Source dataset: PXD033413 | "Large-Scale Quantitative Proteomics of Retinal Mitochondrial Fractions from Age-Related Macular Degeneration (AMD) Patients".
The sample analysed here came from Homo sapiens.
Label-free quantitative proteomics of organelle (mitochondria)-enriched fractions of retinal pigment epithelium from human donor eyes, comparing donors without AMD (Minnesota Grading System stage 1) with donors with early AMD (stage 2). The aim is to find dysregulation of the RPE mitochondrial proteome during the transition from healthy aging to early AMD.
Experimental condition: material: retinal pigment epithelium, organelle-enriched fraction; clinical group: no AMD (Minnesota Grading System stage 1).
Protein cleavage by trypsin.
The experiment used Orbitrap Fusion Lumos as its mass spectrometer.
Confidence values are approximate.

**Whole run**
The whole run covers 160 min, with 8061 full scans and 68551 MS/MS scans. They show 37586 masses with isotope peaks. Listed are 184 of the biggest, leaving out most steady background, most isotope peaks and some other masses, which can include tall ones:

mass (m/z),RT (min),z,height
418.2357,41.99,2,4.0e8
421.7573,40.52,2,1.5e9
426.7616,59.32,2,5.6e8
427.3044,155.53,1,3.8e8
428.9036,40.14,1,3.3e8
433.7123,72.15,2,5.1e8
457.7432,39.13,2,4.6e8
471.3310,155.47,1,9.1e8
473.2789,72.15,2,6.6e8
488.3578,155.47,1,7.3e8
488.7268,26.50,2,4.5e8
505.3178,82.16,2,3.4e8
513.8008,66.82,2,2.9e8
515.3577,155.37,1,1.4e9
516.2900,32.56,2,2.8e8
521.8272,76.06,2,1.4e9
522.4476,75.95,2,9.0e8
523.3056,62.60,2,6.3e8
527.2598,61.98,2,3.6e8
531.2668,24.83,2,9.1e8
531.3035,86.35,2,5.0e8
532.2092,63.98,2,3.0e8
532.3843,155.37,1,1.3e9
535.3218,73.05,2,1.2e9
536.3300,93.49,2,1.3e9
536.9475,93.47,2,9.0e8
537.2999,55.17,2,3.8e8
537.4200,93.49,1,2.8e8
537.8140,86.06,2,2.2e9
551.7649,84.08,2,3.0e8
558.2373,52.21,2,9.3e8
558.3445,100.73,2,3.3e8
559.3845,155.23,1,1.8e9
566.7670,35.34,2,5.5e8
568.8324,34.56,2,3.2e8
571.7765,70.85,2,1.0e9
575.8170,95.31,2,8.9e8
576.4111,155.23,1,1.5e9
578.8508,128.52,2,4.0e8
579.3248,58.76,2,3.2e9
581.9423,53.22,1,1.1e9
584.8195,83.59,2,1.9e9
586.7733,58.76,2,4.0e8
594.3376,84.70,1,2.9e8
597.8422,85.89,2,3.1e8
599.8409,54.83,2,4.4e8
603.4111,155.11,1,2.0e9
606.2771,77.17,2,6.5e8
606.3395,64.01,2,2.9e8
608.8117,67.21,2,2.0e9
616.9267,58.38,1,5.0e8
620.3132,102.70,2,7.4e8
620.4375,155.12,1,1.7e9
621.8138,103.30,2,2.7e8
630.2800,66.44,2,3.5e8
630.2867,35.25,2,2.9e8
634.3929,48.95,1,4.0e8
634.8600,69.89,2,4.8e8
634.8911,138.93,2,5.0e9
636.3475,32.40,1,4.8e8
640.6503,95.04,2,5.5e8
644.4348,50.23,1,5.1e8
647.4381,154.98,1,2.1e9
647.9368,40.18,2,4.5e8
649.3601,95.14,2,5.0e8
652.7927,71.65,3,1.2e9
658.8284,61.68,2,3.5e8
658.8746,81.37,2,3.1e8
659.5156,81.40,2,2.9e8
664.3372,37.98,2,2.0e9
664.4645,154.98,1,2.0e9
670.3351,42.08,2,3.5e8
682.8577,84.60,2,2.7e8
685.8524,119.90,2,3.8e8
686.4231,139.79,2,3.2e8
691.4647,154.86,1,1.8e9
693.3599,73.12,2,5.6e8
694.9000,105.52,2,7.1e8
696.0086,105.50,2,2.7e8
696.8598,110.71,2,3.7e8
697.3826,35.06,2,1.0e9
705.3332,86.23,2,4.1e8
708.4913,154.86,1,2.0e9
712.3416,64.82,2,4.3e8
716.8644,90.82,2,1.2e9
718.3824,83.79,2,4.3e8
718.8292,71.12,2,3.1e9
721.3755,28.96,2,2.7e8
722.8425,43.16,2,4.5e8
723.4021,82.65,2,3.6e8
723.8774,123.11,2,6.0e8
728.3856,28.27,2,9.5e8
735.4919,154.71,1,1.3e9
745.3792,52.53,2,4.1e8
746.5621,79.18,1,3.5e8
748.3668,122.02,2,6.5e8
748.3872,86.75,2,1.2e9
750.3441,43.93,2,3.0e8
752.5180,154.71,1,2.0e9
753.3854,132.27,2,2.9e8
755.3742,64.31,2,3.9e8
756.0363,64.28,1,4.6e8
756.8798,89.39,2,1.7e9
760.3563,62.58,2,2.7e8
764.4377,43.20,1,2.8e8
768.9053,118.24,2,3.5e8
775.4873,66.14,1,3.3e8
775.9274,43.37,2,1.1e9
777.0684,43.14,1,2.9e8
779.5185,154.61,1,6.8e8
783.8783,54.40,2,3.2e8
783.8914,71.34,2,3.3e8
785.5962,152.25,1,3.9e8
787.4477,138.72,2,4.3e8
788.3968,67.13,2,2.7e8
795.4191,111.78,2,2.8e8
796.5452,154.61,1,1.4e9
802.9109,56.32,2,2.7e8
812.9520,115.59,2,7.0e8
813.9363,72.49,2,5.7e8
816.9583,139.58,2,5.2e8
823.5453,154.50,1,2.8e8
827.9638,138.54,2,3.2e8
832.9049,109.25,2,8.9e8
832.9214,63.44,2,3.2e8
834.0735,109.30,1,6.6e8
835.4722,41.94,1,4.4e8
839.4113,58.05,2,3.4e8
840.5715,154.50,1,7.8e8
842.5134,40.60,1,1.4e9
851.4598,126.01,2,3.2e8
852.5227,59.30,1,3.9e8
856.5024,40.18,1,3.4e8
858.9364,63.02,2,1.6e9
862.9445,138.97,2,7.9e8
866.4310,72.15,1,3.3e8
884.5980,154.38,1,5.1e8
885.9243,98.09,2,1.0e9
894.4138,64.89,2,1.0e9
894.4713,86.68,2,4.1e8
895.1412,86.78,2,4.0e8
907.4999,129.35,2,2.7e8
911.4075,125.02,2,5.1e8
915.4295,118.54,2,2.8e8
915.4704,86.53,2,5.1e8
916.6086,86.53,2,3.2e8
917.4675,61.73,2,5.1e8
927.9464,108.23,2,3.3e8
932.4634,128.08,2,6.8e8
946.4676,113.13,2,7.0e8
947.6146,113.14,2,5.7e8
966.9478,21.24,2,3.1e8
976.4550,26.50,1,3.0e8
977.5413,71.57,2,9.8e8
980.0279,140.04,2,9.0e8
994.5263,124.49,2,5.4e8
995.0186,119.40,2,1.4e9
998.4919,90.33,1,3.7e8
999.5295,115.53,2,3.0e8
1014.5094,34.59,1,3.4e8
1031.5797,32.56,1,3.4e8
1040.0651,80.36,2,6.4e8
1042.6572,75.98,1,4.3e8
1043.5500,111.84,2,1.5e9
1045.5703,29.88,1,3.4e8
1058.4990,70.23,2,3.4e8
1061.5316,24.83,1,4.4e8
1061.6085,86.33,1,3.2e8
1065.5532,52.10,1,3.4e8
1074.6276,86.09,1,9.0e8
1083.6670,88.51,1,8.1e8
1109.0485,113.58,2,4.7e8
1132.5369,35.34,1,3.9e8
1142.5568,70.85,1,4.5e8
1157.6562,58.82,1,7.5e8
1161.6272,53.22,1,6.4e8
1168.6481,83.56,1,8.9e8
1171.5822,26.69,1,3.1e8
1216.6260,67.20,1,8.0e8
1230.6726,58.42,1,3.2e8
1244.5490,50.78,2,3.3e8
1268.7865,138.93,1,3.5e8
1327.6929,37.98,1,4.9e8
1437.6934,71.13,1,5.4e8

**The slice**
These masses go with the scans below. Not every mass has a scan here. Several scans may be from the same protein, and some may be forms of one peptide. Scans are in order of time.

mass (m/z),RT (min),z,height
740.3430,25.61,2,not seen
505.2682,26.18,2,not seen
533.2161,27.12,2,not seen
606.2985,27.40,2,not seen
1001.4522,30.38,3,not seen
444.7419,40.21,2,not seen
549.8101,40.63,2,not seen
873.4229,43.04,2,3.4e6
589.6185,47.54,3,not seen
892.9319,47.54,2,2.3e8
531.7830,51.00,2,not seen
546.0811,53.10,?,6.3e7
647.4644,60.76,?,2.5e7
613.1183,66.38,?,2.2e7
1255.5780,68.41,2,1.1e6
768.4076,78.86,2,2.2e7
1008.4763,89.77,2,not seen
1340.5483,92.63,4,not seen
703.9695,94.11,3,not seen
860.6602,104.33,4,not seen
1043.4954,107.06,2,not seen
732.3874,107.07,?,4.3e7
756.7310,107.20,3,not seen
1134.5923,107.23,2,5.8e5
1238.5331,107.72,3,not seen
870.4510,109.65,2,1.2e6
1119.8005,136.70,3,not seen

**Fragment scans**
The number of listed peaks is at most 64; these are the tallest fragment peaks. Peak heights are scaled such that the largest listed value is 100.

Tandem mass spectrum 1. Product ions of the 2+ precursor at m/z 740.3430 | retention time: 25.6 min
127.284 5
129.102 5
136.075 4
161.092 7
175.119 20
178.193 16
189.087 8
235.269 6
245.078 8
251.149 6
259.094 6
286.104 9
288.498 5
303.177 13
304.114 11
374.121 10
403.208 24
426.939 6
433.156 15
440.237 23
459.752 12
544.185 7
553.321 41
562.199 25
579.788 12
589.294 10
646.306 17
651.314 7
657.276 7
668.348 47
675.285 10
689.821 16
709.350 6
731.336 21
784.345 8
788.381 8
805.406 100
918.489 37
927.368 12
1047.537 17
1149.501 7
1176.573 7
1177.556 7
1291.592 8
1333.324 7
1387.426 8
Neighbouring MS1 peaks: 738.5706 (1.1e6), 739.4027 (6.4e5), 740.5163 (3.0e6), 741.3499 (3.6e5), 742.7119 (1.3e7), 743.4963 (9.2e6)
Likeliest peptide: TSDEEIHDLHQR (prob. 0.99)
Source protein: Epoxide hydrolase 1 (EPHX1, P07099)
Annotation:
| m/z | ion |
|---|---|
| 161.092 | a2 |
| 175.119 | y1 |
| 189.087 | b2 |
| 245.078 | internal DE |
| 251.149 | internal IH |
| 259.094 | internal EE |
| 286.104 | b3-H2O |
| 303.177 | y2 |
| 304.114 | b3 |
| 374.121 | internal DEE |
| 403.208 | y6++ |
| 433.156 | b4 |
| 440.237 | y3 |
| 459.752 | y7++ |
| 544.185 | b5-H2O |
| 553.321 | y4 |
| 562.199 | b5 |
| 579.788 | y9-H2O++ |
| 646.306 | y10++ |
| 651.314 | y5-NH3 |
| 657.276 | b6-H2O |
| 668.348 | y5 |
| 675.285 | b6 |
| 689.821 | y11++ |
| 731.336 | parent-H2O++ |
| 788.381 | y6-NH3 |
| 805.406 | y6 |
| 918.489 | y7 |
| 927.368 | b8 |
| 1047.537 | y8 |
| 1176.573 | y9 |
| 1291.592 | y10 |

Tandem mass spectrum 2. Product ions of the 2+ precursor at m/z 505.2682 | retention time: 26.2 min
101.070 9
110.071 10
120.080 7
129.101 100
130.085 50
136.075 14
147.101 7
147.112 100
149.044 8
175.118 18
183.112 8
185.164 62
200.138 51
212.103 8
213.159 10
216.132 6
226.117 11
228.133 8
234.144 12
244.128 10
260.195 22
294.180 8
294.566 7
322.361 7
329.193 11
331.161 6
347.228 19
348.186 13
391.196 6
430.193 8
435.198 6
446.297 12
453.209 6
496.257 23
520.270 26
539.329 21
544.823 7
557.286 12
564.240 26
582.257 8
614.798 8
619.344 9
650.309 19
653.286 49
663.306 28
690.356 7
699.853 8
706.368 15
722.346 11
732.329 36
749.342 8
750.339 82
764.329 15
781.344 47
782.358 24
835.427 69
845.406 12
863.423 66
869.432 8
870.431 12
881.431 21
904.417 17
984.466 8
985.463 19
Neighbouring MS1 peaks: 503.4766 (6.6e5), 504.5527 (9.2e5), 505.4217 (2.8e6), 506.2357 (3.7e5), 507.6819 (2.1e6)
Likeliest peptide: YRDEVSLK (prob. 0.99)
Source protein: Disheveled-associated activator of morphogenesis 1 (DAAM1, Q9Y4D1)
Annotation:
| m/z | ion |
|---|---|
| 129.101 | y1-H2O |
| 130.085 | y1-NH3 |
| 136.075 | immonium Y |
| 147.112 | y1 |
| 260.195 | y2 |
| 347.228 | y3 |
| 435.198 | b3 |
| 446.297 | y4 |
| 496.257 | parent-H2O++ |
| 564.240 | b4 |
| 663.306 | b5 |
| 690.356 | y6 |
| 722.346 | a6 |
| 732.329 | b6-H2O |
| 750.339 | b6 |
| 835.427 | a7 |
| 845.406 | b7-H2O |
| 863.423 | b7 |

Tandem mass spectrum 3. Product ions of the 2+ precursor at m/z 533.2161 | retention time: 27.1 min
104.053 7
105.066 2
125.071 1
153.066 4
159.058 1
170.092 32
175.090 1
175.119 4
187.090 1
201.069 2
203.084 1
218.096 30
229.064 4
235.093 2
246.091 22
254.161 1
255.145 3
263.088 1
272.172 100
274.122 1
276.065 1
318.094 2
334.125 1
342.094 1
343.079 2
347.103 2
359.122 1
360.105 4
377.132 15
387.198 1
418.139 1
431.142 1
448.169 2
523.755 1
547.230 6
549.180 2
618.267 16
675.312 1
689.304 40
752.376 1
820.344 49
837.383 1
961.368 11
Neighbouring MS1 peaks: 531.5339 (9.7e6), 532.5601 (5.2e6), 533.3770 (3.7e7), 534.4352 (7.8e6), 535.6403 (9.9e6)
Likeliest peptide: NMMAAC[Carbamidomethyl]DPR (prob. 0.99)
Source protein: Tubulin beta-4B chain (TUBB4B, P68371) (or a close relative)
Annotation:
| m/z | ion |
|---|---|
| 104.053 | immonium M |
| 175.090 | internal MA-CO |
| 175.119 | y1 |
| 203.084 | internal MA |
| 218.096 | a2 |
| 229.064 | b2-NH3 |
| 235.093 | internal MM-CO |
| 246.091 | b2 |
| 254.161 | y2-H2O |
| 255.145 | y2-NH3 |
| 263.088 | internal MM |
| 272.172 | y2 |
| 274.122 | y4++ |
| 276.065 | internal C[Carbamidomethyl]D |
| 334.125 | internal MMA |
| 347.103 | internal AC[Carbamidomethyl]D |
| 359.122 | b3-H2O |
| 360.105 | b3-NH3 |
| 377.132 | b3 |
| 387.198 | y3 |
| 418.139 | internal AAC[Carbamidomethyl]D |
| 431.142 | b4-NH3 |
| 448.169 | b4 |
| 547.230 | y4 |
| 618.267 | y5 |
| 689.304 | y6 |
| 820.344 | y7 |

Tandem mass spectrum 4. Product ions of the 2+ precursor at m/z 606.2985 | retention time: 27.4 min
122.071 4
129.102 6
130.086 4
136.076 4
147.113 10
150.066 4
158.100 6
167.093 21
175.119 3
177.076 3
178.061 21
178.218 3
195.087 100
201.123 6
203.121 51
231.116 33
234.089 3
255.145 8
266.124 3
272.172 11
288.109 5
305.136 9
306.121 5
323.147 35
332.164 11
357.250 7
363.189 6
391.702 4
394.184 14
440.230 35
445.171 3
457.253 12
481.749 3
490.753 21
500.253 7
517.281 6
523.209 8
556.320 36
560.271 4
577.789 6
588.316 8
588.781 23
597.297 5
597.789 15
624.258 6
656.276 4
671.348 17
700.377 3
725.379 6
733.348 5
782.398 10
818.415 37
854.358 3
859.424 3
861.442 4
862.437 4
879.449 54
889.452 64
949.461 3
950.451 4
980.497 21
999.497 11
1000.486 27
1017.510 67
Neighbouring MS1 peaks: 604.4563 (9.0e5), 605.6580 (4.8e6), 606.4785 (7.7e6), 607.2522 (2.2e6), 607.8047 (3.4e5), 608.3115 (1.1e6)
Likeliest peptide: GHQAFDVGQPR (prob. 0.99)
Source protein: Cation-independent mannose-6-phosphate receptor (IGF2R, P11717)
Annotation:
| m/z | ion |
|---|---|
| 167.093 | a2 |
| 175.119 | y1 |
| 177.076 | b2-H2O |
| 195.087 | b2 |
| 255.145 | y2-NH3 |
| 266.124 | internal HQ |
| 272.172 | y2 |
| 305.136 | b3-H2O |
| 306.121 | b3-NH3 |
| 323.147 | b3 |
| 394.184 | b4 |
| 440.230 | y4-NH3 |
| 457.253 | y4 |
| 500.253 | y9-H2O++ |
| 556.320 | y5 |
| 577.789 | y10++ |
| 597.297 | parent-H2O++ |
| 597.789 | parent-NH3++ |
| 656.276 | b6 |
| 671.348 | y6 |
| 818.415 | y7 |
| 889.452 | y8 |
| 999.497 | y9-H2O |
| 1000.486 | y9-NH3 |
| 1017.510 | y9 |

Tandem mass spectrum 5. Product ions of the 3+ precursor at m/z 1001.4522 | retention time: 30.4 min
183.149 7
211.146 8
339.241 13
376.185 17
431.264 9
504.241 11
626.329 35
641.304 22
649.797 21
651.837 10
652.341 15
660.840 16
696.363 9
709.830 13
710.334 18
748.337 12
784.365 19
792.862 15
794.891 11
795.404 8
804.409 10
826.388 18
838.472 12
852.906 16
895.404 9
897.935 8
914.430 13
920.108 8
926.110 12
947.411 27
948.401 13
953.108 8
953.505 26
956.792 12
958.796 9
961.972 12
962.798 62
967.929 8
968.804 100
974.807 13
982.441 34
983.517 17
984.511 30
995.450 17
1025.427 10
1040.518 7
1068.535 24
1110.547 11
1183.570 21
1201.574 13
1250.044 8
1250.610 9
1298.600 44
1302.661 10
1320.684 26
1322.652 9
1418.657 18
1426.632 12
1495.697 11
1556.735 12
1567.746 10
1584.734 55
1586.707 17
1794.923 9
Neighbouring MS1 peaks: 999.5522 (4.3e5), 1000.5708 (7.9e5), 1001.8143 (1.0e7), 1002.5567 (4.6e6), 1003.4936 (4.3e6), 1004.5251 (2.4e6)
Likeliest peptide: RKPEDVLDDDDAGSAPLKSS[Phospho]GQHQNDK (prob. 0.85) / RKPEDVLDDDDAGSAPLKS[Phospho]SGQHQNDK (prob. 0.15)
Source protein: Basigin (BSG, P35613)
Annotation (first sequence):
| m/z | ion |
|---|---|
| 183.149 | internal PL-CO |
| 211.146 | internal PL |
| 339.241 | internal PLK |
| 376.185 | y3 |
| 504.241 | y4 |
| 626.329 | b5 |
| 641.304 | y5 |
| 649.797 | b11++ |
| 660.840 | y12-H3PO4++ |
| 696.363 | y13-H3PO4++ |
| 709.830 | y12++ |
| 710.334 | y12++ M+1 |
| 748.337 | b14-H2O++ |
| 784.365 | b15-NH3++ |
| 792.862 | b15++ |
| 826.388 | y7 |
| 838.472 | b7 |
| 852.906 | y16++ |
| 895.404 | y8-H3PO4 |
| 897.935 | b17++ |
| 953.505 | b8 |
| 961.972 | b18++ |
| 967.929 | y18++ |
| 968.804 | parent-H3PO4+++ |
| 982.441 | y9-H3PO4 |
| 995.450 | parent-H2O+++ |
| 1025.427 | y19++ |
| 1068.535 | b9 |
| 1110.547 | y10-H3PO4 |
| 1183.570 | b10 |
| 1250.044 | b23++ |
| 1298.600 | b11 |
| 1320.684 | y12-H3PO4 |
| 1418.657 | y12 |
| 1426.632 | b13 |
| 1495.697 | b14-H2O |
| 1556.735 | a15 |
| 1584.734 | b15 |

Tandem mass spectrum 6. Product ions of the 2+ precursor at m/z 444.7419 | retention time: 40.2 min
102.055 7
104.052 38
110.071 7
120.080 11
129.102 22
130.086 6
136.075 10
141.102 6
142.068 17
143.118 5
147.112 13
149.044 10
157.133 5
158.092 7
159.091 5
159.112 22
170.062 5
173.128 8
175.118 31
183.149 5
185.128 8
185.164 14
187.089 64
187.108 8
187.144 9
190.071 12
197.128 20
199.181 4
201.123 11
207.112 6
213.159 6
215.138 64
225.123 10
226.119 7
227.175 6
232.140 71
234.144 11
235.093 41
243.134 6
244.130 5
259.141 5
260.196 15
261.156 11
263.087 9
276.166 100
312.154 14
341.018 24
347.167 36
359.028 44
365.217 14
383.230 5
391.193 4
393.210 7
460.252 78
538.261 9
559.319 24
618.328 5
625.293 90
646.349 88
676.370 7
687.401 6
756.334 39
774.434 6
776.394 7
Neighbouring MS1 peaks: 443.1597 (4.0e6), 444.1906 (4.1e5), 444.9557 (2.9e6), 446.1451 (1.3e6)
Likeliest peptide: ELSVIDGR (prob. 0.99)
Source protein: Disheveled-associated activator of morphogenesis 1 (DAAM1, Q9Y4D1) (or a close relative)
Annotation:
| m/z | ion |
|---|---|
| 102.055 | a1 |
| 158.092 | y1-NH3 |
| 175.118 | y1 |
| 215.138 | a2 |
| 225.123 | b2-H2O |
| 232.140 | y2 |
| 243.134 | b2 |
| 312.154 | b3-H2O |
| 347.167 | y3 |
| 460.252 | y4 |
| 559.319 | y5 |
| 646.349 | y6 |
Probably mixed in: MMSFDTR/2 at m/z 444.19, with b2 263.087, y2 276.166, y3 391.193, y4 538.261, y5 625.293, y6 756.334

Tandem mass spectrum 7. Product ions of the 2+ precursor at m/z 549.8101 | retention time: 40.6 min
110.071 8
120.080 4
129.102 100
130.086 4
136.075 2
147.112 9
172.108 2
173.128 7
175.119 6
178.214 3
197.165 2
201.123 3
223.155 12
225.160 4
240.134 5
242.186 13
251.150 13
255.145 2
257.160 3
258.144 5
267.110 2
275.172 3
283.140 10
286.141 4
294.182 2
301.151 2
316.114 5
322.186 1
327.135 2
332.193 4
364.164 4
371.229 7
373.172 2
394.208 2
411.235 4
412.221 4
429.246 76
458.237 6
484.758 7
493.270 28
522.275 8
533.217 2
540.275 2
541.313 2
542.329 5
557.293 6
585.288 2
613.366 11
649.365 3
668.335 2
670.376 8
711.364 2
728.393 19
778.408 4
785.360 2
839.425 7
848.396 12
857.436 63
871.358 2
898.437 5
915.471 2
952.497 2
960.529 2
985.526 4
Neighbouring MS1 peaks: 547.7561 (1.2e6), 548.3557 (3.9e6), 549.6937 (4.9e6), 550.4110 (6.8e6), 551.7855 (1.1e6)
Likeliest peptide: LKEDALPGQK (prob. 0.99)
Source protein: Basigin (BSG, P35613)
Annotation:
| m/z | ion |
|---|---|
| 129.102 | y1-H2O |
| 130.086 | y1-NH3 |
| 147.112 | y1 |
| 225.160 | b2-NH3 |
| 242.186 | b2 |
| 257.160 | y2-H2O |
| 258.144 | y2-NH3 |
| 275.172 | y2 |
| 283.140 | internal PGQ |
| 316.114 | internal EDA |
| 332.193 | y3 |
| 371.229 | b3 |
| 373.172 | internal KED |
| 411.235 | y4-H2O |
| 412.221 | y4-NH3 |
| 429.246 | y4 |
| 484.758 | y9-NH3++ |
| 493.270 | y9++ |
| 542.329 | y5 |
| 557.293 | b5 |
| 613.366 | y6 |
| 670.376 | b6 |
| 711.364 | y7-NH3 |
| 728.393 | y7 |
| 839.425 | y8-H2O |
| 857.436 | y8 |
| 985.526 | y9 |

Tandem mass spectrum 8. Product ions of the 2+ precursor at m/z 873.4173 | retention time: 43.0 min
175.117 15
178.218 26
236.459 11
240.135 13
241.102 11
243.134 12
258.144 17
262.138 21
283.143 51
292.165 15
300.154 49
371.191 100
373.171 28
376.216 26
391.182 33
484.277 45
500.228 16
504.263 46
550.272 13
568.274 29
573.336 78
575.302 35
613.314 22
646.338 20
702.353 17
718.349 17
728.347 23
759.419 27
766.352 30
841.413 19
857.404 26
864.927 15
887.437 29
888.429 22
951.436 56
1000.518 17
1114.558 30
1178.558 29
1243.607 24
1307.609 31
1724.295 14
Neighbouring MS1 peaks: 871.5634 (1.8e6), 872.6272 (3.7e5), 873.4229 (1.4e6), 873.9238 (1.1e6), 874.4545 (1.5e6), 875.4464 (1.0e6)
Likeliest peptide: FYKENLGQGWM[Oxidation]TQK (prob. 0.90)
Source protein: Epoxide hydrolase 1 (EPHX1, P07099)
Annotation:
| m/z | ion |
|---|---|
| 258.144 | y2-NH3 |
| 283.143 | a2 |
| 376.216 | y3 |
| 550.272 | b4-H2O |
| 568.274 | b4 |
| 702.353 | y6-CH4SO |
| 718.349 | y12++ |
| 766.352 | y6 |
| 841.413 | parent-CH4SO++ |
| 887.437 | y8-CH4SO |
| 951.436 | y8 |
| 1000.518 | y9-CH4SO |
| 1114.558 | y10-CH4SO |
| 1178.558 | y10 |
| 1243.607 | y11-CH4SO |
| 1307.609 | y11 |

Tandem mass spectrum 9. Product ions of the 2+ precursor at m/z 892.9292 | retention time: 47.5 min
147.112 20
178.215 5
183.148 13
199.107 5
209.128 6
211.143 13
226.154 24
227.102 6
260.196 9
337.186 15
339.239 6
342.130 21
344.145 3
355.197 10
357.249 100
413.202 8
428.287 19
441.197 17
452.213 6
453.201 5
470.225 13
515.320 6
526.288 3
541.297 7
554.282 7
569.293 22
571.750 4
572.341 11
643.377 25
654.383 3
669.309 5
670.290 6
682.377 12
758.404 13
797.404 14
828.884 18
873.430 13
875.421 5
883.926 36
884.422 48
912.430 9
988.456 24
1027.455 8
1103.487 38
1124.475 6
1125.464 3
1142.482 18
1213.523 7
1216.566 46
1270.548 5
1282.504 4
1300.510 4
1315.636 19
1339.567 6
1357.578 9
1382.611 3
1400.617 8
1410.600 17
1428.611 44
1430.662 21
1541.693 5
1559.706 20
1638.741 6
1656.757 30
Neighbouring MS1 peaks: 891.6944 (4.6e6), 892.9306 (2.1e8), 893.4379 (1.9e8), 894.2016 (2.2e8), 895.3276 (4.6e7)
Likeliest peptide: KPEDVLDDDDAGSAPLK (prob. 0.99)
Source protein: Basigin (BSG, P35613)
Annotation:
| m/z | ion |
|---|---|
| 147.112 | y1 |
| 183.148 | internal PL-CO |
| 199.107 | internal PE-CO |
| 209.128 | b2-NH3 |
| 211.143 | internal PL |
| 226.154 | b2 |
| 227.102 | internal PE |
| 260.196 | y2 |
| 337.186 | b3-H2O |
| 339.239 | y3-H2O |
| 342.130 | internal PED |
| 344.145 | internal EDV |
| 355.197 | b3 |
| 357.249 | y3 |
| 428.287 | y4 |
| 441.197 | internal PEDV |
| 452.213 | b4-H2O |
| 453.201 | b4-NH3 |
| 470.225 | b4 |
| 515.320 | y5 |
| 541.297 | a5 |
| 554.282 | internal PEDVL |
| 569.293 | b5 |
| 571.750 | b10++ |
| 572.341 | y6 |
| 643.377 | y7 |
| 654.383 | a6 |
| 669.309 | internal PEDVLD |
| 670.290 | b13-H2O++ |
| 682.377 | b6 |
| 758.404 | y8 |
| 797.404 | b7 |
| 828.884 | y16++ |
| 873.430 | y9 |
| 883.926 | parent-H2O++ |
| 884.422 | parent-NH3++ |
| 912.430 | b8 |
| 988.456 | y10 |
| 1027.455 | b9 |
| 1103.487 | y11 |
| 1124.475 | b10-H2O |
| 1125.464 | b10-NH3 |
| 1142.482 | b10 |
| 1213.523 | b11 |
| 1216.566 | y12 |
| 1270.548 | b12 |
| 1315.636 | y13 |
| 1339.567 | b13-H2O |
| 1357.578 | b13 |
| 1400.617 | a14 |
| 1410.600 | b14-H2O |
| 1428.611 | b14 |
| 1430.662 | y14 |
| 1541.693 | y15-H2O |
| 1559.706 | y15 |
| 1638.741 | b16 |
| 1656.757 | y16 |

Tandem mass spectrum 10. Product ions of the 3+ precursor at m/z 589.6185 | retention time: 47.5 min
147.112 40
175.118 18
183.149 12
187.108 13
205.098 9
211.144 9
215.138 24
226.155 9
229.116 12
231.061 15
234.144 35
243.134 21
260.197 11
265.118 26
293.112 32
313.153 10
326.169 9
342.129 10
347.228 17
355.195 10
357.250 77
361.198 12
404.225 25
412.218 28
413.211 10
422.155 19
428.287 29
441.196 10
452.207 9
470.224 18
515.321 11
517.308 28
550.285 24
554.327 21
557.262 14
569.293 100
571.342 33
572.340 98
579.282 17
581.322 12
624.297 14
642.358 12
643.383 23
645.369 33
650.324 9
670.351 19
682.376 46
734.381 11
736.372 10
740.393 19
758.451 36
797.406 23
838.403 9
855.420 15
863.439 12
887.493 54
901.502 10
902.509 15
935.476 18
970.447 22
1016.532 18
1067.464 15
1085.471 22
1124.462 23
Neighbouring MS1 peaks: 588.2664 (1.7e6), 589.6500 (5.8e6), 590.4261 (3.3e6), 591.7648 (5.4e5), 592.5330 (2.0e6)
Against scan 9, the neutral mass is about 18.01 Da lighter. The peaks in common include scan 9's b7, y1, y2, y3, y4, y5, y6 and y7. Moved by the same mass: scan 9's b10 to 1124.462, y8 to 740.393, y9 to 855.420, y10 to 970.447, y11 to 1085.471.
Likeliest peptide: KPEDVLDDDD[Dehydrated]AGSAPLK (prob. 0.80) / KPEDVLDDD[Dehydrated]DAGSAPLK (prob. 0.05)
Source protein: Basigin (BSG, P35613)
Annotation (first sequence):
| m/z | ion |
|---|---|
| 147.112 | y1 |
| 183.149 | internal PL-CO |
| 211.144 | internal PL |
| 226.155 | b2 |
| 229.116 | internal LD |
| 231.061 | internal DD |
| 260.197 | y2 |
| 313.153 | internal GSAP |
| 342.129 | internal PED |
| 355.195 | b3 |
| 357.250 | y3 |
| 428.287 | y4 |
| 441.196 | internal PEDV |
| 470.224 | b4 |
| 515.321 | y5 |
| 554.327 | y6-H2O |
| 569.293 | b5 |
| 572.340 | y6 |
| 643.383 | y7 |
| 682.376 | b6 |
| 740.393 | y8 |
| 797.406 | b7 |
| 838.403 | y9-NH3 |
| 855.420 | y9 |
| 970.447 | y10 |
| 1067.464 | y11-H2O |
| 1085.471 | y11 |
| 1124.462 | b10 |

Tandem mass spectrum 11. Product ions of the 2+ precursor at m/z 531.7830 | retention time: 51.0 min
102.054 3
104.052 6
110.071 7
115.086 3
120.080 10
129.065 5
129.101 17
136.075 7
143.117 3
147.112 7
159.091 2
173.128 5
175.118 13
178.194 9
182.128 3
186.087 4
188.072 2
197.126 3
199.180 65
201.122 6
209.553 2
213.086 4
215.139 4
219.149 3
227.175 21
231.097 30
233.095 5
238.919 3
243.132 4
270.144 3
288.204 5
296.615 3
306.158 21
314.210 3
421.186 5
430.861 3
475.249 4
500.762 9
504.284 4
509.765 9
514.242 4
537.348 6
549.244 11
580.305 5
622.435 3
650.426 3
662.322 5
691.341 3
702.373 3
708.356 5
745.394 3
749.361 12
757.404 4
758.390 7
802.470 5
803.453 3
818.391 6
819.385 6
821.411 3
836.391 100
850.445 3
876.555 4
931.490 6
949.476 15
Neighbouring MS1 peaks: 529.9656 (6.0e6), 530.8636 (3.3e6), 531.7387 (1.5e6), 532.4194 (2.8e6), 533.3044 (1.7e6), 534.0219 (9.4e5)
Likeliest peptide: ILSSIQDMR (prob. 0.99)
Source protein: Ephrin type-B receptor 3 (EPHB3, P54753)
Annotation:
| m/z | ion |
|---|---|
| 104.052 | immonium M |
| 173.128 | internal LS-CO |
| 175.118 | y1 |
| 199.180 | a2 |
| 201.122 | internal LS |
| 227.175 | b2 |
| 306.158 | y2 |
| 314.210 | b3 |
| 421.186 | y3 |
| 549.244 | y4 |
| 662.322 | y5 |
| 749.361 | y6 |
| 757.404 | b7 |
| 818.391 | y7-H2O |
| 836.391 | y7 |
| 949.476 | y8 |

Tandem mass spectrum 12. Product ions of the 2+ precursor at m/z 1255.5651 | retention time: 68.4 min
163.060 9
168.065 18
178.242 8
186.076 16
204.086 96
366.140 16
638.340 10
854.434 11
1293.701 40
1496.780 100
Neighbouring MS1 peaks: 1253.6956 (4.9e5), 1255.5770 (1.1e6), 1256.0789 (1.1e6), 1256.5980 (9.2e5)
Likeliest peptide: VLN[Glycan:HexNAc2Hex5]LTDNTYLK (prob. 0.90)
Source protein: Integrin alpha-9 (ITGA9, Q13797)
Annotation:
| m/z | ion |
|---|---|
| 168.065 | HexNAc-2H2O |
| 186.076 | HexNAc-H2O |
| 204.086 | HexNAc |
| 366.140 | HexHexNAc |
| 638.340 | y5 |
| 854.434 | y7 |
| 1293.701 | Y0 |
| 1496.780 | Y1 |

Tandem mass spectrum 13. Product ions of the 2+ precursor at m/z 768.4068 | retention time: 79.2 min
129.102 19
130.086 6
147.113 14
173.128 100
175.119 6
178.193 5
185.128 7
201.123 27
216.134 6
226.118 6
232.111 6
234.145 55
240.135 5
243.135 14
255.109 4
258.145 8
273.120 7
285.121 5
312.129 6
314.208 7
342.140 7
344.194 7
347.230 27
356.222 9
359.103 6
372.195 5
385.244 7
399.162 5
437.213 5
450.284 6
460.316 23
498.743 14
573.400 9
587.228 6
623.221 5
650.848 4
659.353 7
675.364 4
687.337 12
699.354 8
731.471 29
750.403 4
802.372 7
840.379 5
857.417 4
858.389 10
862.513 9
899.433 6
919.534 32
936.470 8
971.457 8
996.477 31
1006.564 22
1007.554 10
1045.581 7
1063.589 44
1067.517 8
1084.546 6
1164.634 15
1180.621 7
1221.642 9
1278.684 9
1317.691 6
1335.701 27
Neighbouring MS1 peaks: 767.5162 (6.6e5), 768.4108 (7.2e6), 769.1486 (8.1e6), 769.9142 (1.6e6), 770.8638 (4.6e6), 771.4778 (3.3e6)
Likeliest peptide: SLGGGTGSGMGTLLISK (prob. 0.50) / SLGGGTGSGMGTLLLSK (prob. 0.50)
Source protein: Tubulin beta-4B chain (TUBB4B, P68371) (or a close relative)
Annotation (first sequence):
| m/z | ion |
|---|---|
| 129.102 | y1-H2O |
| 130.086 | y1-NH3 |
| 147.113 | y1 |
| 173.128 | a2 |
| 201.123 | b2 |
| 216.134 | y2-H2O |
| 234.145 | y2 |
| 240.135 | b3-H2O |
| 258.145 | b3 |
| 273.120 | internal GGGT |
| 314.208 | internal LIS |
| 344.194 | a5 |
| 347.230 | y3 |
| 372.195 | b5 |
| 385.244 | internal GTLL |
| 460.316 | y4 |
| 573.400 | y5 |
| 659.353 | y15-H2O++ |
| 731.471 | y7 |
| 862.513 | y8 |
| 919.534 | y9 |
| 1006.564 | y10 |
| 1045.581 | y11-H2O |
| 1063.589 | y11 |
| 1164.634 | y12 |
| 1221.642 | y13 |
| 1278.684 | y14 |
| 1317.691 | y15-H2O |
| 1335.701 | y15 |

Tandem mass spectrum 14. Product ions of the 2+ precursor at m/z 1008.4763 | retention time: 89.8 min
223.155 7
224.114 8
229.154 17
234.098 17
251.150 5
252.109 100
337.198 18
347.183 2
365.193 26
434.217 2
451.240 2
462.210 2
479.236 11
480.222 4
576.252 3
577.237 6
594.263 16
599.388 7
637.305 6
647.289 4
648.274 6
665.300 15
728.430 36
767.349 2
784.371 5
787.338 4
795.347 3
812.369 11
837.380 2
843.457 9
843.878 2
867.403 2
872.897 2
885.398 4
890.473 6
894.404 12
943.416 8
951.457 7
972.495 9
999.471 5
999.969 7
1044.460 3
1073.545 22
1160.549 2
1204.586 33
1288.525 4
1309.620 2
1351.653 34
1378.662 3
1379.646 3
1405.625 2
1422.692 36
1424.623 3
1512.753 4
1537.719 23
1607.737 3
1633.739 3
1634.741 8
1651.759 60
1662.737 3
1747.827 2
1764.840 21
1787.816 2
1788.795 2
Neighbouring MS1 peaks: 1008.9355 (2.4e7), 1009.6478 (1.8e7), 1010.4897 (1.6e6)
Likeliest peptide: GGHINDAFMTEDERLTPL (prob. 0.99)
Source protein: Collectrin (CLTRN, Q9HBJ8)
Annotation:
| m/z | ion |
|---|---|
| 223.155 | internal HI-CO |
| 224.114 | a3 |
| 229.154 | y2 |
| 234.098 | b3-H2O |
| 251.150 | internal HI |
| 252.109 | b3 |
| 337.198 | a4 |
| 347.183 | b4-H2O |
| 365.193 | b4 |
| 451.240 | a5 |
| 462.210 | b5-NH3 |
| 479.236 | b5 |
| 480.222 | internal HIND |
| 576.252 | b6-H2O |
| 577.237 | b6-NH3 |
| 594.263 | b6 |
| 599.388 | y5 |
| 637.305 | a7 |
| 647.289 | b7-H2O |
| 648.274 | b7-NH3 |
| 665.300 | b7 |
| 728.430 | y6 |
| 784.371 | a8 |
| 787.338 | b14++ |
| 795.347 | b8-NH3 |
| 812.369 | b8 |
| 843.457 | y7 |
| 843.878 | b15++ |
| 885.398 | b16-H2O++ |
| 894.404 | b16++ |
| 943.416 | b9 |
| 951.457 | y16++ |
| 972.495 | y8 |
| 999.471 | parent-H2O++ |
| 999.969 | parent-NH3++ |
| 1044.460 | b10 |
| 1073.545 | y9 |
| 1204.586 | y10 |
| 1288.525 | b12 |
| 1351.653 | y11 |
| 1422.692 | y12 |
| 1537.719 | y13 |
| 1633.739 | y14-H2O |
| 1634.741 | y14-NH3 |
| 1651.759 | y14 |
| 1747.827 | y15-NH3 |
| 1764.840 | y15 |

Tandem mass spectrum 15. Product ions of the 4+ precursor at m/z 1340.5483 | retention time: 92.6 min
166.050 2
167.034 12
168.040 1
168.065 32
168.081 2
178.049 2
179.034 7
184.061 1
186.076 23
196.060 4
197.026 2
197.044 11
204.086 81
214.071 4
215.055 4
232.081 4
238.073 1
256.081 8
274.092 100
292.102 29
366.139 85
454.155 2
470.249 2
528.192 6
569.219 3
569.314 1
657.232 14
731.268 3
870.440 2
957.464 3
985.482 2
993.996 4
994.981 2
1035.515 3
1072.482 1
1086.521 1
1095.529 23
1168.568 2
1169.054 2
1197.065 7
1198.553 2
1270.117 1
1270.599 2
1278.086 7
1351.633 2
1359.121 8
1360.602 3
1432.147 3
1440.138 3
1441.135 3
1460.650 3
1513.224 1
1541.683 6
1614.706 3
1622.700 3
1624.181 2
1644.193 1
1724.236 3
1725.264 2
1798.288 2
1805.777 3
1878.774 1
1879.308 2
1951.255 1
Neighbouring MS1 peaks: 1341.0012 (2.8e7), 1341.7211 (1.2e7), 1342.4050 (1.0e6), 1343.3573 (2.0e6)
Likeliest peptide: ILLTC[Carbamidomethyl]SLN[Glycan:HexNAc6Hex7Fuc1NeuAc3]DSATEVTGHR (prob. 0.90)
Source protein: Basigin (BSG, P35613)
Annotation:
| m/z | ion |
|---|---|
| 168.065 | HexNAc-2H2O |
| 186.076 | HexNAc-H2O |
| 204.086 | HexNAc |
| 274.092 | NeuAc-H2O |
| 292.102 | NeuAc |
| 366.139 | HexHexNAc |
| 470.249 | y4 |
| 528.192 | Hex2HexNAc |
| 569.314 | y5 |
| 657.232 | HexHexNAcNeuAc |
| 870.440 | y8 |
| 957.464 | y9 |
| 993.996 | Y0++ |
| 1072.482 | y10 |
| 1095.529 | Y1++ |
| 1168.568 | Y1+Fuc++ |
| 1197.065 | Y2++ |
| 1270.117 | Y2+Fuc++ |
| 1278.086 | Y3++ |
| 1359.121 | Y4++ |
| 1440.138 | Y5++ |

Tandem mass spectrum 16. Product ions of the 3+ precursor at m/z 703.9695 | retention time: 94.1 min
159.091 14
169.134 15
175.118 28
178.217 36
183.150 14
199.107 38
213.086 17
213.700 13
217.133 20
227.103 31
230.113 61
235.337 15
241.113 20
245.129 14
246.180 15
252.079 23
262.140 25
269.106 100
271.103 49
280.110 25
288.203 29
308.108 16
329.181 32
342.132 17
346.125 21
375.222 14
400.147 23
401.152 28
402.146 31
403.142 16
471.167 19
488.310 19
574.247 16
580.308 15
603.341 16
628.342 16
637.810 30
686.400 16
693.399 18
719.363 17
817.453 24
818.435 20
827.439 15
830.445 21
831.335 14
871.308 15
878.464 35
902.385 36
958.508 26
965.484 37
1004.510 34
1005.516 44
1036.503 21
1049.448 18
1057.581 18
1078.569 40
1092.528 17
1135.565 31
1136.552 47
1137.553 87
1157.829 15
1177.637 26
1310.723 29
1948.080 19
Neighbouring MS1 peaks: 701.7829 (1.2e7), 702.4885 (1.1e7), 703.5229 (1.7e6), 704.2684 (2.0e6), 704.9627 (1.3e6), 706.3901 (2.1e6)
Likeliest peptide: C[Carbamidomethyl]FYTTDTEC[Carbamidomethyl]DLTDEIVK (prob. 0.90)
Source protein: Tissue factor (F3, P13726)
Annotation:
| m/z | ion |
|---|---|
| 246.180 | y2 |
| 280.110 | a2 |
| 308.108 | b2 |
| 471.167 | b3 |
| 488.310 | y4 |
| 603.341 | y5 |
| 817.453 | y7 |
| 1092.528 | y9 |

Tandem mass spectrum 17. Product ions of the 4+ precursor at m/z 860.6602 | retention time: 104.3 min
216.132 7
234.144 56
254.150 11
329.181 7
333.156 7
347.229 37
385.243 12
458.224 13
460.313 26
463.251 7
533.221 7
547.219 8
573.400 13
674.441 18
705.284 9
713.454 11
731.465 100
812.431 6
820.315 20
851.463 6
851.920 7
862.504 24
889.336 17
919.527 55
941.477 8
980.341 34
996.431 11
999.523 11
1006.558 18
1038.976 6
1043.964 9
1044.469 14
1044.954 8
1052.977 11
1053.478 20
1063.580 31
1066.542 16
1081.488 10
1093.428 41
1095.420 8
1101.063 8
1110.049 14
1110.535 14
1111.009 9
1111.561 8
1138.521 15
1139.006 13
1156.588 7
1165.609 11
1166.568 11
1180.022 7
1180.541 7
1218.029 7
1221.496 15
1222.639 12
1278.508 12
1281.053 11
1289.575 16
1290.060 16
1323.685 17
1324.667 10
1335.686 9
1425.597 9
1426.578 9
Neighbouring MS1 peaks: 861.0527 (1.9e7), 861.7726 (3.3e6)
Likeliest peptide: KEAESC[Carbamidomethyl]DC[Carbamidomethyl]LQGFQLTHSLGGGTGSGMGTLLISK (prob. 0.70) / KEAESC[Carbamidomethyl]DC[Carbamidomethyl]LQGFQLTHSLGGGTGSGMGTLLLSK (prob. 0.30)
Source protein: Tubulin beta-4B chain (TUBB4B, P68371) (or a close relative)
Annotation (first sequence):
| m/z | ion |
|---|---|
| 216.132 | y2-H2O |
| 234.144 | y2 |
| 329.181 | b3 |
| 333.156 | internal QGF |
| 347.229 | y3 |
| 385.243 | internal GTLL |
| 458.224 | b4 |
| 460.313 | y4 |
| 547.219 | b9++ |
| 573.400 | y5 |
| 674.441 | y6 |
| 705.284 | b6 |
| 713.454 | y7-H2O |
| 731.465 | y7 |
| 820.315 | b7 |
| 862.504 | y8 |
| 919.527 | y9 |
| 980.341 | b8 |
| 996.431 | b17++ |
| 999.523 | y21-NH3++ |
| 1006.558 | y10 |
| 1043.964 | b18-H2O++ |
| 1044.469 | b18-NH3++ |
| 1052.977 | b18++ |
| 1053.478 | b18++ M+1 |
| 1063.580 | y11 |
| 1081.488 | b19++ |
| 1093.428 | b9 |
| 1101.063 | y23-H2O++ |
| 1138.521 | b21++ |
| 1165.609 | y24-NH3++ |
| 1180.022 | b22-H2O++ |
| 1221.496 | b10 |
| 1278.508 | b11 |
| 1281.053 | b25-NH3++ |
| 1289.575 | b25++ |
| 1335.686 | y15 |
Probably mixed in: NPWTGVSQFLQTSQK/2 at m/z 860.93, with y4 463.251, y7 851.463, y11 1222.639, y12 1323.685

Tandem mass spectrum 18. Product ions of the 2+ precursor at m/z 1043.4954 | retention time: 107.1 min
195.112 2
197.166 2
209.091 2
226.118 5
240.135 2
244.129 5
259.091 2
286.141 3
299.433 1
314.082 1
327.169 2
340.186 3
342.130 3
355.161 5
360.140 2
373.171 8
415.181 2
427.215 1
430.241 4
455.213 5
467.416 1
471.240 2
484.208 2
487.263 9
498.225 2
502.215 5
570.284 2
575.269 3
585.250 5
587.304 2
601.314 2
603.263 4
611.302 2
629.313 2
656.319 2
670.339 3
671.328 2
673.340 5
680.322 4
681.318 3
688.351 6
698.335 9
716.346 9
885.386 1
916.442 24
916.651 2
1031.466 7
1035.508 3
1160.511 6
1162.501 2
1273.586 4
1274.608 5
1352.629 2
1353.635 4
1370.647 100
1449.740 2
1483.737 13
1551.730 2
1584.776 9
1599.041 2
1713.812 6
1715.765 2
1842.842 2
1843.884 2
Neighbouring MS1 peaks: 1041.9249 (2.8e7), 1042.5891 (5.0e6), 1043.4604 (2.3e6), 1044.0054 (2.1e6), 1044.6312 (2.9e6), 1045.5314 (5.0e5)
Likeliest peptide: DKEETLPLEDGWWGPGTR (prob. 0.99)
Source protein: Epoxide hydrolase 1 (EPHX1, P07099)
Annotation:
| m/z | ion |
|---|---|
| 226.118 | b2-H2O |
| 244.129 | b2 |
| 259.091 | internal EE |
| 340.186 | internal PLE |
| 342.130 | internal EET-H2O |
| 355.161 | b3-H2O |
| 360.140 | internal EET |
| 373.171 | b3 |
| 415.181 | internal LEDG |
| 430.241 | y4 |
| 455.213 | internal PLED |
| 484.208 | b4-H2O |
| 487.263 | y5 |
| 502.215 | b4 |
| 575.269 | a5 |
| 585.250 | b5-H2O |
| 603.263 | b5 |
| 656.319 | y6-NH3 |
| 673.340 | y6 |
| 688.351 | a6 |
| 698.335 | b6-H2O |
| 716.346 | b6 |
| 916.442 | y8 |
| 1031.466 | y9 |
| 1160.511 | y10 |
| 1273.586 | y11 |
| 1352.629 | y12-H2O |
| 1353.635 | y12-NH3 |
| 1370.647 | y12 |
| 1483.737 | y13 |
| 1584.776 | y14 |
| 1713.812 | y15 |
| 1842.842 | y16 |

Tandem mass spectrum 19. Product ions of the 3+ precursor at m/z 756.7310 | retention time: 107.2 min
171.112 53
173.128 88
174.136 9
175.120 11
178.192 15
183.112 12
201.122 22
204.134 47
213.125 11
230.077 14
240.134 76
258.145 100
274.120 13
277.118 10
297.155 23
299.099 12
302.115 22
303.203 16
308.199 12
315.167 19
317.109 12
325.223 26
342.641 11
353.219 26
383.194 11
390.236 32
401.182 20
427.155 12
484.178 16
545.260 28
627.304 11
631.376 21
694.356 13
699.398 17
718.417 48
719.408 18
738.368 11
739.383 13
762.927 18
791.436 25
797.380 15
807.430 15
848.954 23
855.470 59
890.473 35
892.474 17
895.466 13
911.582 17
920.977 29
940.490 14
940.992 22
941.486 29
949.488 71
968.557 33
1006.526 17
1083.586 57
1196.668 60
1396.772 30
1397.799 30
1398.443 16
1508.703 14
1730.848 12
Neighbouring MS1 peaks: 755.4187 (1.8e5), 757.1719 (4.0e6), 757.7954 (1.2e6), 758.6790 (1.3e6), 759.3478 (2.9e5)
Likeliest peptide: GLSLGGSDGGASILDLHSGALSVGK (prob. 0.99)
Source protein: 2-oxoglutarate and iron-dependent oxygenase domain-containing protein 3 (OGFOD3, Q6PK18)
Annotation:
| m/z | ion |
|---|---|
| 171.112 | b2 |
| 173.128 | internal LS-CO |
| 183.112 | internal LS-H2O |
| 201.122 | internal LS |
| 204.134 | y2 |
| 230.077 | internal DGG |
| 240.134 | b3-H2O |
| 258.145 | b3 |
| 303.203 | y3 |
| 315.167 | internal SLGG |
| 317.109 | internal GGSD |
| 353.219 | b4-H2O |
| 390.236 | y4 |
| 631.376 | y7 |
| 718.417 | y8 |
| 762.927 | y16++ |
| 791.436 | y17++ |
| 848.954 | y18++ |
| 855.470 | y9 |
| 892.474 | y19++ |
| 920.977 | y20++ |
| 940.490 | y21-H2O++ |
| 940.992 | y21-H2O++ M+1 |
| 941.486 | y21-H2O++ M+2 |
| 949.488 | y21++ |
| 968.557 | y10 |
| 1083.586 | y11 |
| 1196.668 | y12 |
| 1396.772 | y14 |

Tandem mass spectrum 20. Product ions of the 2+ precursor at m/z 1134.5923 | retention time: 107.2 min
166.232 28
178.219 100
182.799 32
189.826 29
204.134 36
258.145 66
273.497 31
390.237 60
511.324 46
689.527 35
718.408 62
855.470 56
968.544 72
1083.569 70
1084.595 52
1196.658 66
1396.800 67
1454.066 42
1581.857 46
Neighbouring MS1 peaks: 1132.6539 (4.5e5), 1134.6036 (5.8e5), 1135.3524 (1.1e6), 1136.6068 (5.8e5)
The same neutral mass as scan 19, at another charge and at about the same time. Recurring here: that scan's y2, y4, y8, y9, y10, y11, y12 and y14.
Likeliest peptide: GLSLGGSDGGASILDLHSGALSVGK (prob. 0.90)
Source protein: 2-oxoglutarate and iron-dependent oxygenase domain-containing protein 3 (OGFOD3, Q6PK18)
Annotation:
| m/z | ion |
|---|---|
| 204.134 | y2 |
| 258.145 | b3 |
| 390.237 | y4 |
| 718.408 | y8 |
| 855.470 | y9 |
| 968.544 | y10 |
| 1083.569 | y11 |
| 1196.658 | y12 |
| 1396.800 | y14 |
| 1581.857 | y17 |

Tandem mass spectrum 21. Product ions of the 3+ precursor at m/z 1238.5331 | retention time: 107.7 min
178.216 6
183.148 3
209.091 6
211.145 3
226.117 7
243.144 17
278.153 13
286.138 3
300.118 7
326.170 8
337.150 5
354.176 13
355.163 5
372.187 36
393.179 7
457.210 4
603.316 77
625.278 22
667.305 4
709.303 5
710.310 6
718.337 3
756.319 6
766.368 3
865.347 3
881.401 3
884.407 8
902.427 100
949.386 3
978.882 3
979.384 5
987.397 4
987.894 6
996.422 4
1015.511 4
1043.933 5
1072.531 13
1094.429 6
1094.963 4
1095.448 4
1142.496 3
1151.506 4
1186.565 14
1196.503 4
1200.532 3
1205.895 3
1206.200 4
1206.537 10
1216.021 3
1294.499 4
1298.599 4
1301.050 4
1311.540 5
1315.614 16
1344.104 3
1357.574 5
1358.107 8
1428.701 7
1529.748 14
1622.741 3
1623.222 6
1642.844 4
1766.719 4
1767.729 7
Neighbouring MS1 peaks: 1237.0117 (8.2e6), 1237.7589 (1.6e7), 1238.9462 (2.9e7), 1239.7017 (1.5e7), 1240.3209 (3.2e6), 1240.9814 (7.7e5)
Likeliest peptide: NKEPS[Phospho]EVDDAEDKC[Carbamidomethyl]ENMITIENGIPSDPLDMK (prob. 0.95)
Source protein: Collectrin (CLTRN, Q9HBJ8)
Annotation:
| m/z | ion |
|---|---|
| 183.148 | internal IP-CO |
| 211.145 | internal IP |
| 226.117 | b2-NH3 |
| 243.144 | b2 |
| 278.153 | y2 |
| 300.118 | internal PSD |
| 326.170 | internal DPL |
| 354.176 | b3-H2O |
| 355.163 | b3-NH3 |
| 372.187 | b3 |
| 393.179 | y3 |
| 457.210 | internal PLDM |
| 603.316 | y5 |
| 625.278 | internal PSDPLD |
| 667.305 | b6-H3PO4 |
| 718.337 | y6 |
| 766.368 | b7-H3PO4 |
| 881.401 | b8-H3PO4 |
| 902.427 | y8 |
| 987.397 | b17-H3PO4++ |
| 987.894 | b17-H3PO4++ M+1 |
| 996.422 | b9-H3PO4 |
| 1015.511 | y9 |
| 1043.933 | b18-H3PO4++ |
| 1072.531 | y10 |
| 1186.565 | y11 |
| 1196.503 | b11-H3PO4 |
| 1298.599 | y12-NH3 |
| 1301.050 | b23-H3PO4++ |
| 1311.540 | b12-H3PO4 |
| 1315.614 | y12 |
| 1428.701 | y13 |
| 1529.748 | y14 |
| 1642.844 | y15 |

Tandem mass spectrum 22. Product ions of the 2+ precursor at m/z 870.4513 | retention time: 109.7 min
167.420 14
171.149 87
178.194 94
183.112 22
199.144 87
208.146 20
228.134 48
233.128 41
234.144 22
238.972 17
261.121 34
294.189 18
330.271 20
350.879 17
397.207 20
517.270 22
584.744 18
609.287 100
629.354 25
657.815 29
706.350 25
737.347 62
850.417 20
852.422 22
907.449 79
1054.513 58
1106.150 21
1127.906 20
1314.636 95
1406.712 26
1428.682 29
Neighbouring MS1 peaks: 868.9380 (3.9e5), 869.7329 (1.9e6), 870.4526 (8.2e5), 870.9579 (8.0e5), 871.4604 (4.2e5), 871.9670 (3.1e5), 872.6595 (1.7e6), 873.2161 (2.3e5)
Likeliest peptide: VVINPYFGLGAPDYSK (prob. 0.99)
Source protein: Krev interaction trapped protein 1 (KRIT1, O00522)
Annotation:
| m/z | ion |
|---|---|
| 171.149 | a2 |
| 199.144 | b2 |
| 228.134 | internal IN |
| 233.128 | internal PY-CO |
| 234.144 | y2 |
| 261.121 | internal PY |
| 397.207 | y3 |
| 609.287 | y5 |
| 657.815 | y12++ |
| 737.347 | y7 |
| 907.449 | y9 |
| 1054.513 | y10 |
| 1314.636 | y12 |
| 1428.682 | y13 |

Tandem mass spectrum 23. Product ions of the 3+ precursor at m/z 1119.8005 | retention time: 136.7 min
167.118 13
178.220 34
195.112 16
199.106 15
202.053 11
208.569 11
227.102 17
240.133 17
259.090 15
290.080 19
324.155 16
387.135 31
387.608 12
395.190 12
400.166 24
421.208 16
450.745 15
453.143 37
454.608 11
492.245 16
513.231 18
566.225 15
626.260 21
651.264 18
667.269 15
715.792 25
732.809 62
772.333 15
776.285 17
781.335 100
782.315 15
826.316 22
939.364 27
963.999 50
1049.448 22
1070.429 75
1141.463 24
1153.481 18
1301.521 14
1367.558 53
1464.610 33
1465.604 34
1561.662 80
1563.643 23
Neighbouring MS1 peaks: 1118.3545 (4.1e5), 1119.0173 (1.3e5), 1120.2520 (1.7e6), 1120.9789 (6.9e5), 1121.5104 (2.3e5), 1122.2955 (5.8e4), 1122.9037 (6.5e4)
Likeliest peptide: C[Carbamidomethyl]EYLMELMTPAAC[Carbamidomethyl]PEPPPEAPTEDDHDEL (prob. 0.90)
Source protein: Glucosidase 2 subunit beta (PRKCSH, P14314)
Annotation:
| m/z | ion |
|---|---|
| 167.118 | internal PP-CO |
| 195.112 | internal PP |
| 199.106 | internal TP |
| 227.102 | internal PE |
| 240.133 | internal PAA |
| 290.080 | b2 |
| 324.155 | internal PEP |
| 387.135 | internal C[Carbamidomethyl]PE |
| 395.190 | internal PPEA |
| 400.166 | internal PAAC[Carbamidomethyl] |
| 421.208 | internal PEPP |
| 453.143 | b3 |
| 492.245 | internal PPPEA |
| 513.231 | y4 |
| 566.225 | b4 |
| 626.260 | internal PAAC[Carbamidomethyl]PE |
| 732.809 | y13++ |
| 772.333 | y14-H2O++ |
| 781.335 | y14++ |
| 826.316 | b6 |
| 1070.429 | b8 |
| 1141.463 | y10 |
| 1153.481 | b9-H2O |
| 1367.558 | y12 |
| 1464.610 | y13 |
| 1465.604 | y13 M+1 |
| 1561.662 | y14 |

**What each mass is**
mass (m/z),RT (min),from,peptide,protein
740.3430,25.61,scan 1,TSDEEIHDLHQR,EPHX1
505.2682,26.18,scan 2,YRDEVSLK,DAAM1
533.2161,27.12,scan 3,NMMAAC[Carbamidomethyl]DPR,TUBB4B (or a close relative)
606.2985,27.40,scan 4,GHQAFDVGQPR,IGF2R
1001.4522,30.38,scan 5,RKPEDVLDDDDAGSAPLKSS[Phospho]GQHQNDK (site uncertain),BSG
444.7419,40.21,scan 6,ELSVIDGR,DAAM1 (or a close relative)
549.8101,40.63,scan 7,LKEDALPGQK,BSG
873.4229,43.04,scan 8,FYKENLGQGWM[Oxidation]TQK,EPHX1
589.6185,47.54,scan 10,KPEDVLDDDD[Dehydrated]AGSAPLK (site uncertain),BSG
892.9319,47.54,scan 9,KPEDVLDDDDAGSAPLK,BSG
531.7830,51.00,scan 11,ILSSIQDMR,EPHB3
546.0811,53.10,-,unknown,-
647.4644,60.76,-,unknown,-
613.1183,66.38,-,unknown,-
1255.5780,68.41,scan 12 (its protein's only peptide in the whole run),VLN[Glycan:HexNAc2Hex5]LTDNTYLK,ITGA9 (rests on one peptide)
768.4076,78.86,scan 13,SLGGGTGSGMGTLLISK (I or L uncertain),TUBB4B (or a close relative)
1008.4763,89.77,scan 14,GGHINDAFMTEDERLTPL,CLTRN
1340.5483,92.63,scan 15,ILLTC[Carbamidomethyl]SLN[Glycan:HexNAc6Hex7Fuc1NeuAc3]DSATEVTGHR,BSG
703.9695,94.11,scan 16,C[Carbamidomethyl]FYTTDTEC[Carbamidomethyl]DLTDEIVK,F3
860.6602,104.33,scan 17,KEAESC[Carbamidomethyl]DC[Carbamidomethyl]LQGFQLTHSLGGGTGSGMGTLLISK (I or L uncertain),TUBB4B (or a close relative)
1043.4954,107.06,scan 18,DKEETLPLEDGWWGPGTR,EPHX1
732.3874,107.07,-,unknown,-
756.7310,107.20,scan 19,GLSLGGSDGGASILDLHSGALSVGK,OGFOD3
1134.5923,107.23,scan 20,GLSLGGSDGGASILDLHSGALSVGK,OGFOD3
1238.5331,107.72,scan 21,NKEPS[Phospho]EVDDAEDKC[Carbamidomethyl]ENMITIENGIPSDPLDMK,CLTRN
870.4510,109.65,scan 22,VVINPYFGLGAPDYSK,KRIT1
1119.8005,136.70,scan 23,C[Carbamidomethyl]EYLMELMTPAAC[Carbamidomethyl]PEPPPEAPTEDDHDEL,PRKCSH

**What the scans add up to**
- Scans 1, 8 and 18: 3 peptides of Epoxide hydrolase 1 (EPHX1, P07099). These scans cover residues 22-39, 55-66 and 373-386 of its 455 residues.
- Scans 2 and 6: 2 peptides of Disheveled-associated activator of morphogenesis 1 (DAAM1, Q9Y4D1). These scans cover residues 271-278 and 684-691 of its 1078 residues. 1 of the peptides could also come from a close relative.
- Scans 3, 13 and 17: 3 peptides of Tubulin beta-4B chain (TUBB4B, P68371). These scans cover residues 122-154 and 298-306 of its 445 residues. Each could also come from a close relative.
- Scans 5, 7, 9, 10 and 15: 4 peptides of Basigin (BSG, P35613). These scans cover residues 153-170, 178-187 and 349-375 of its 385 residues.
- Scans 14 and 21: 2 peptides of Collectrin (CLTRN, Q9HBJ8). These scans cover residues 173-222 of its 222 residues.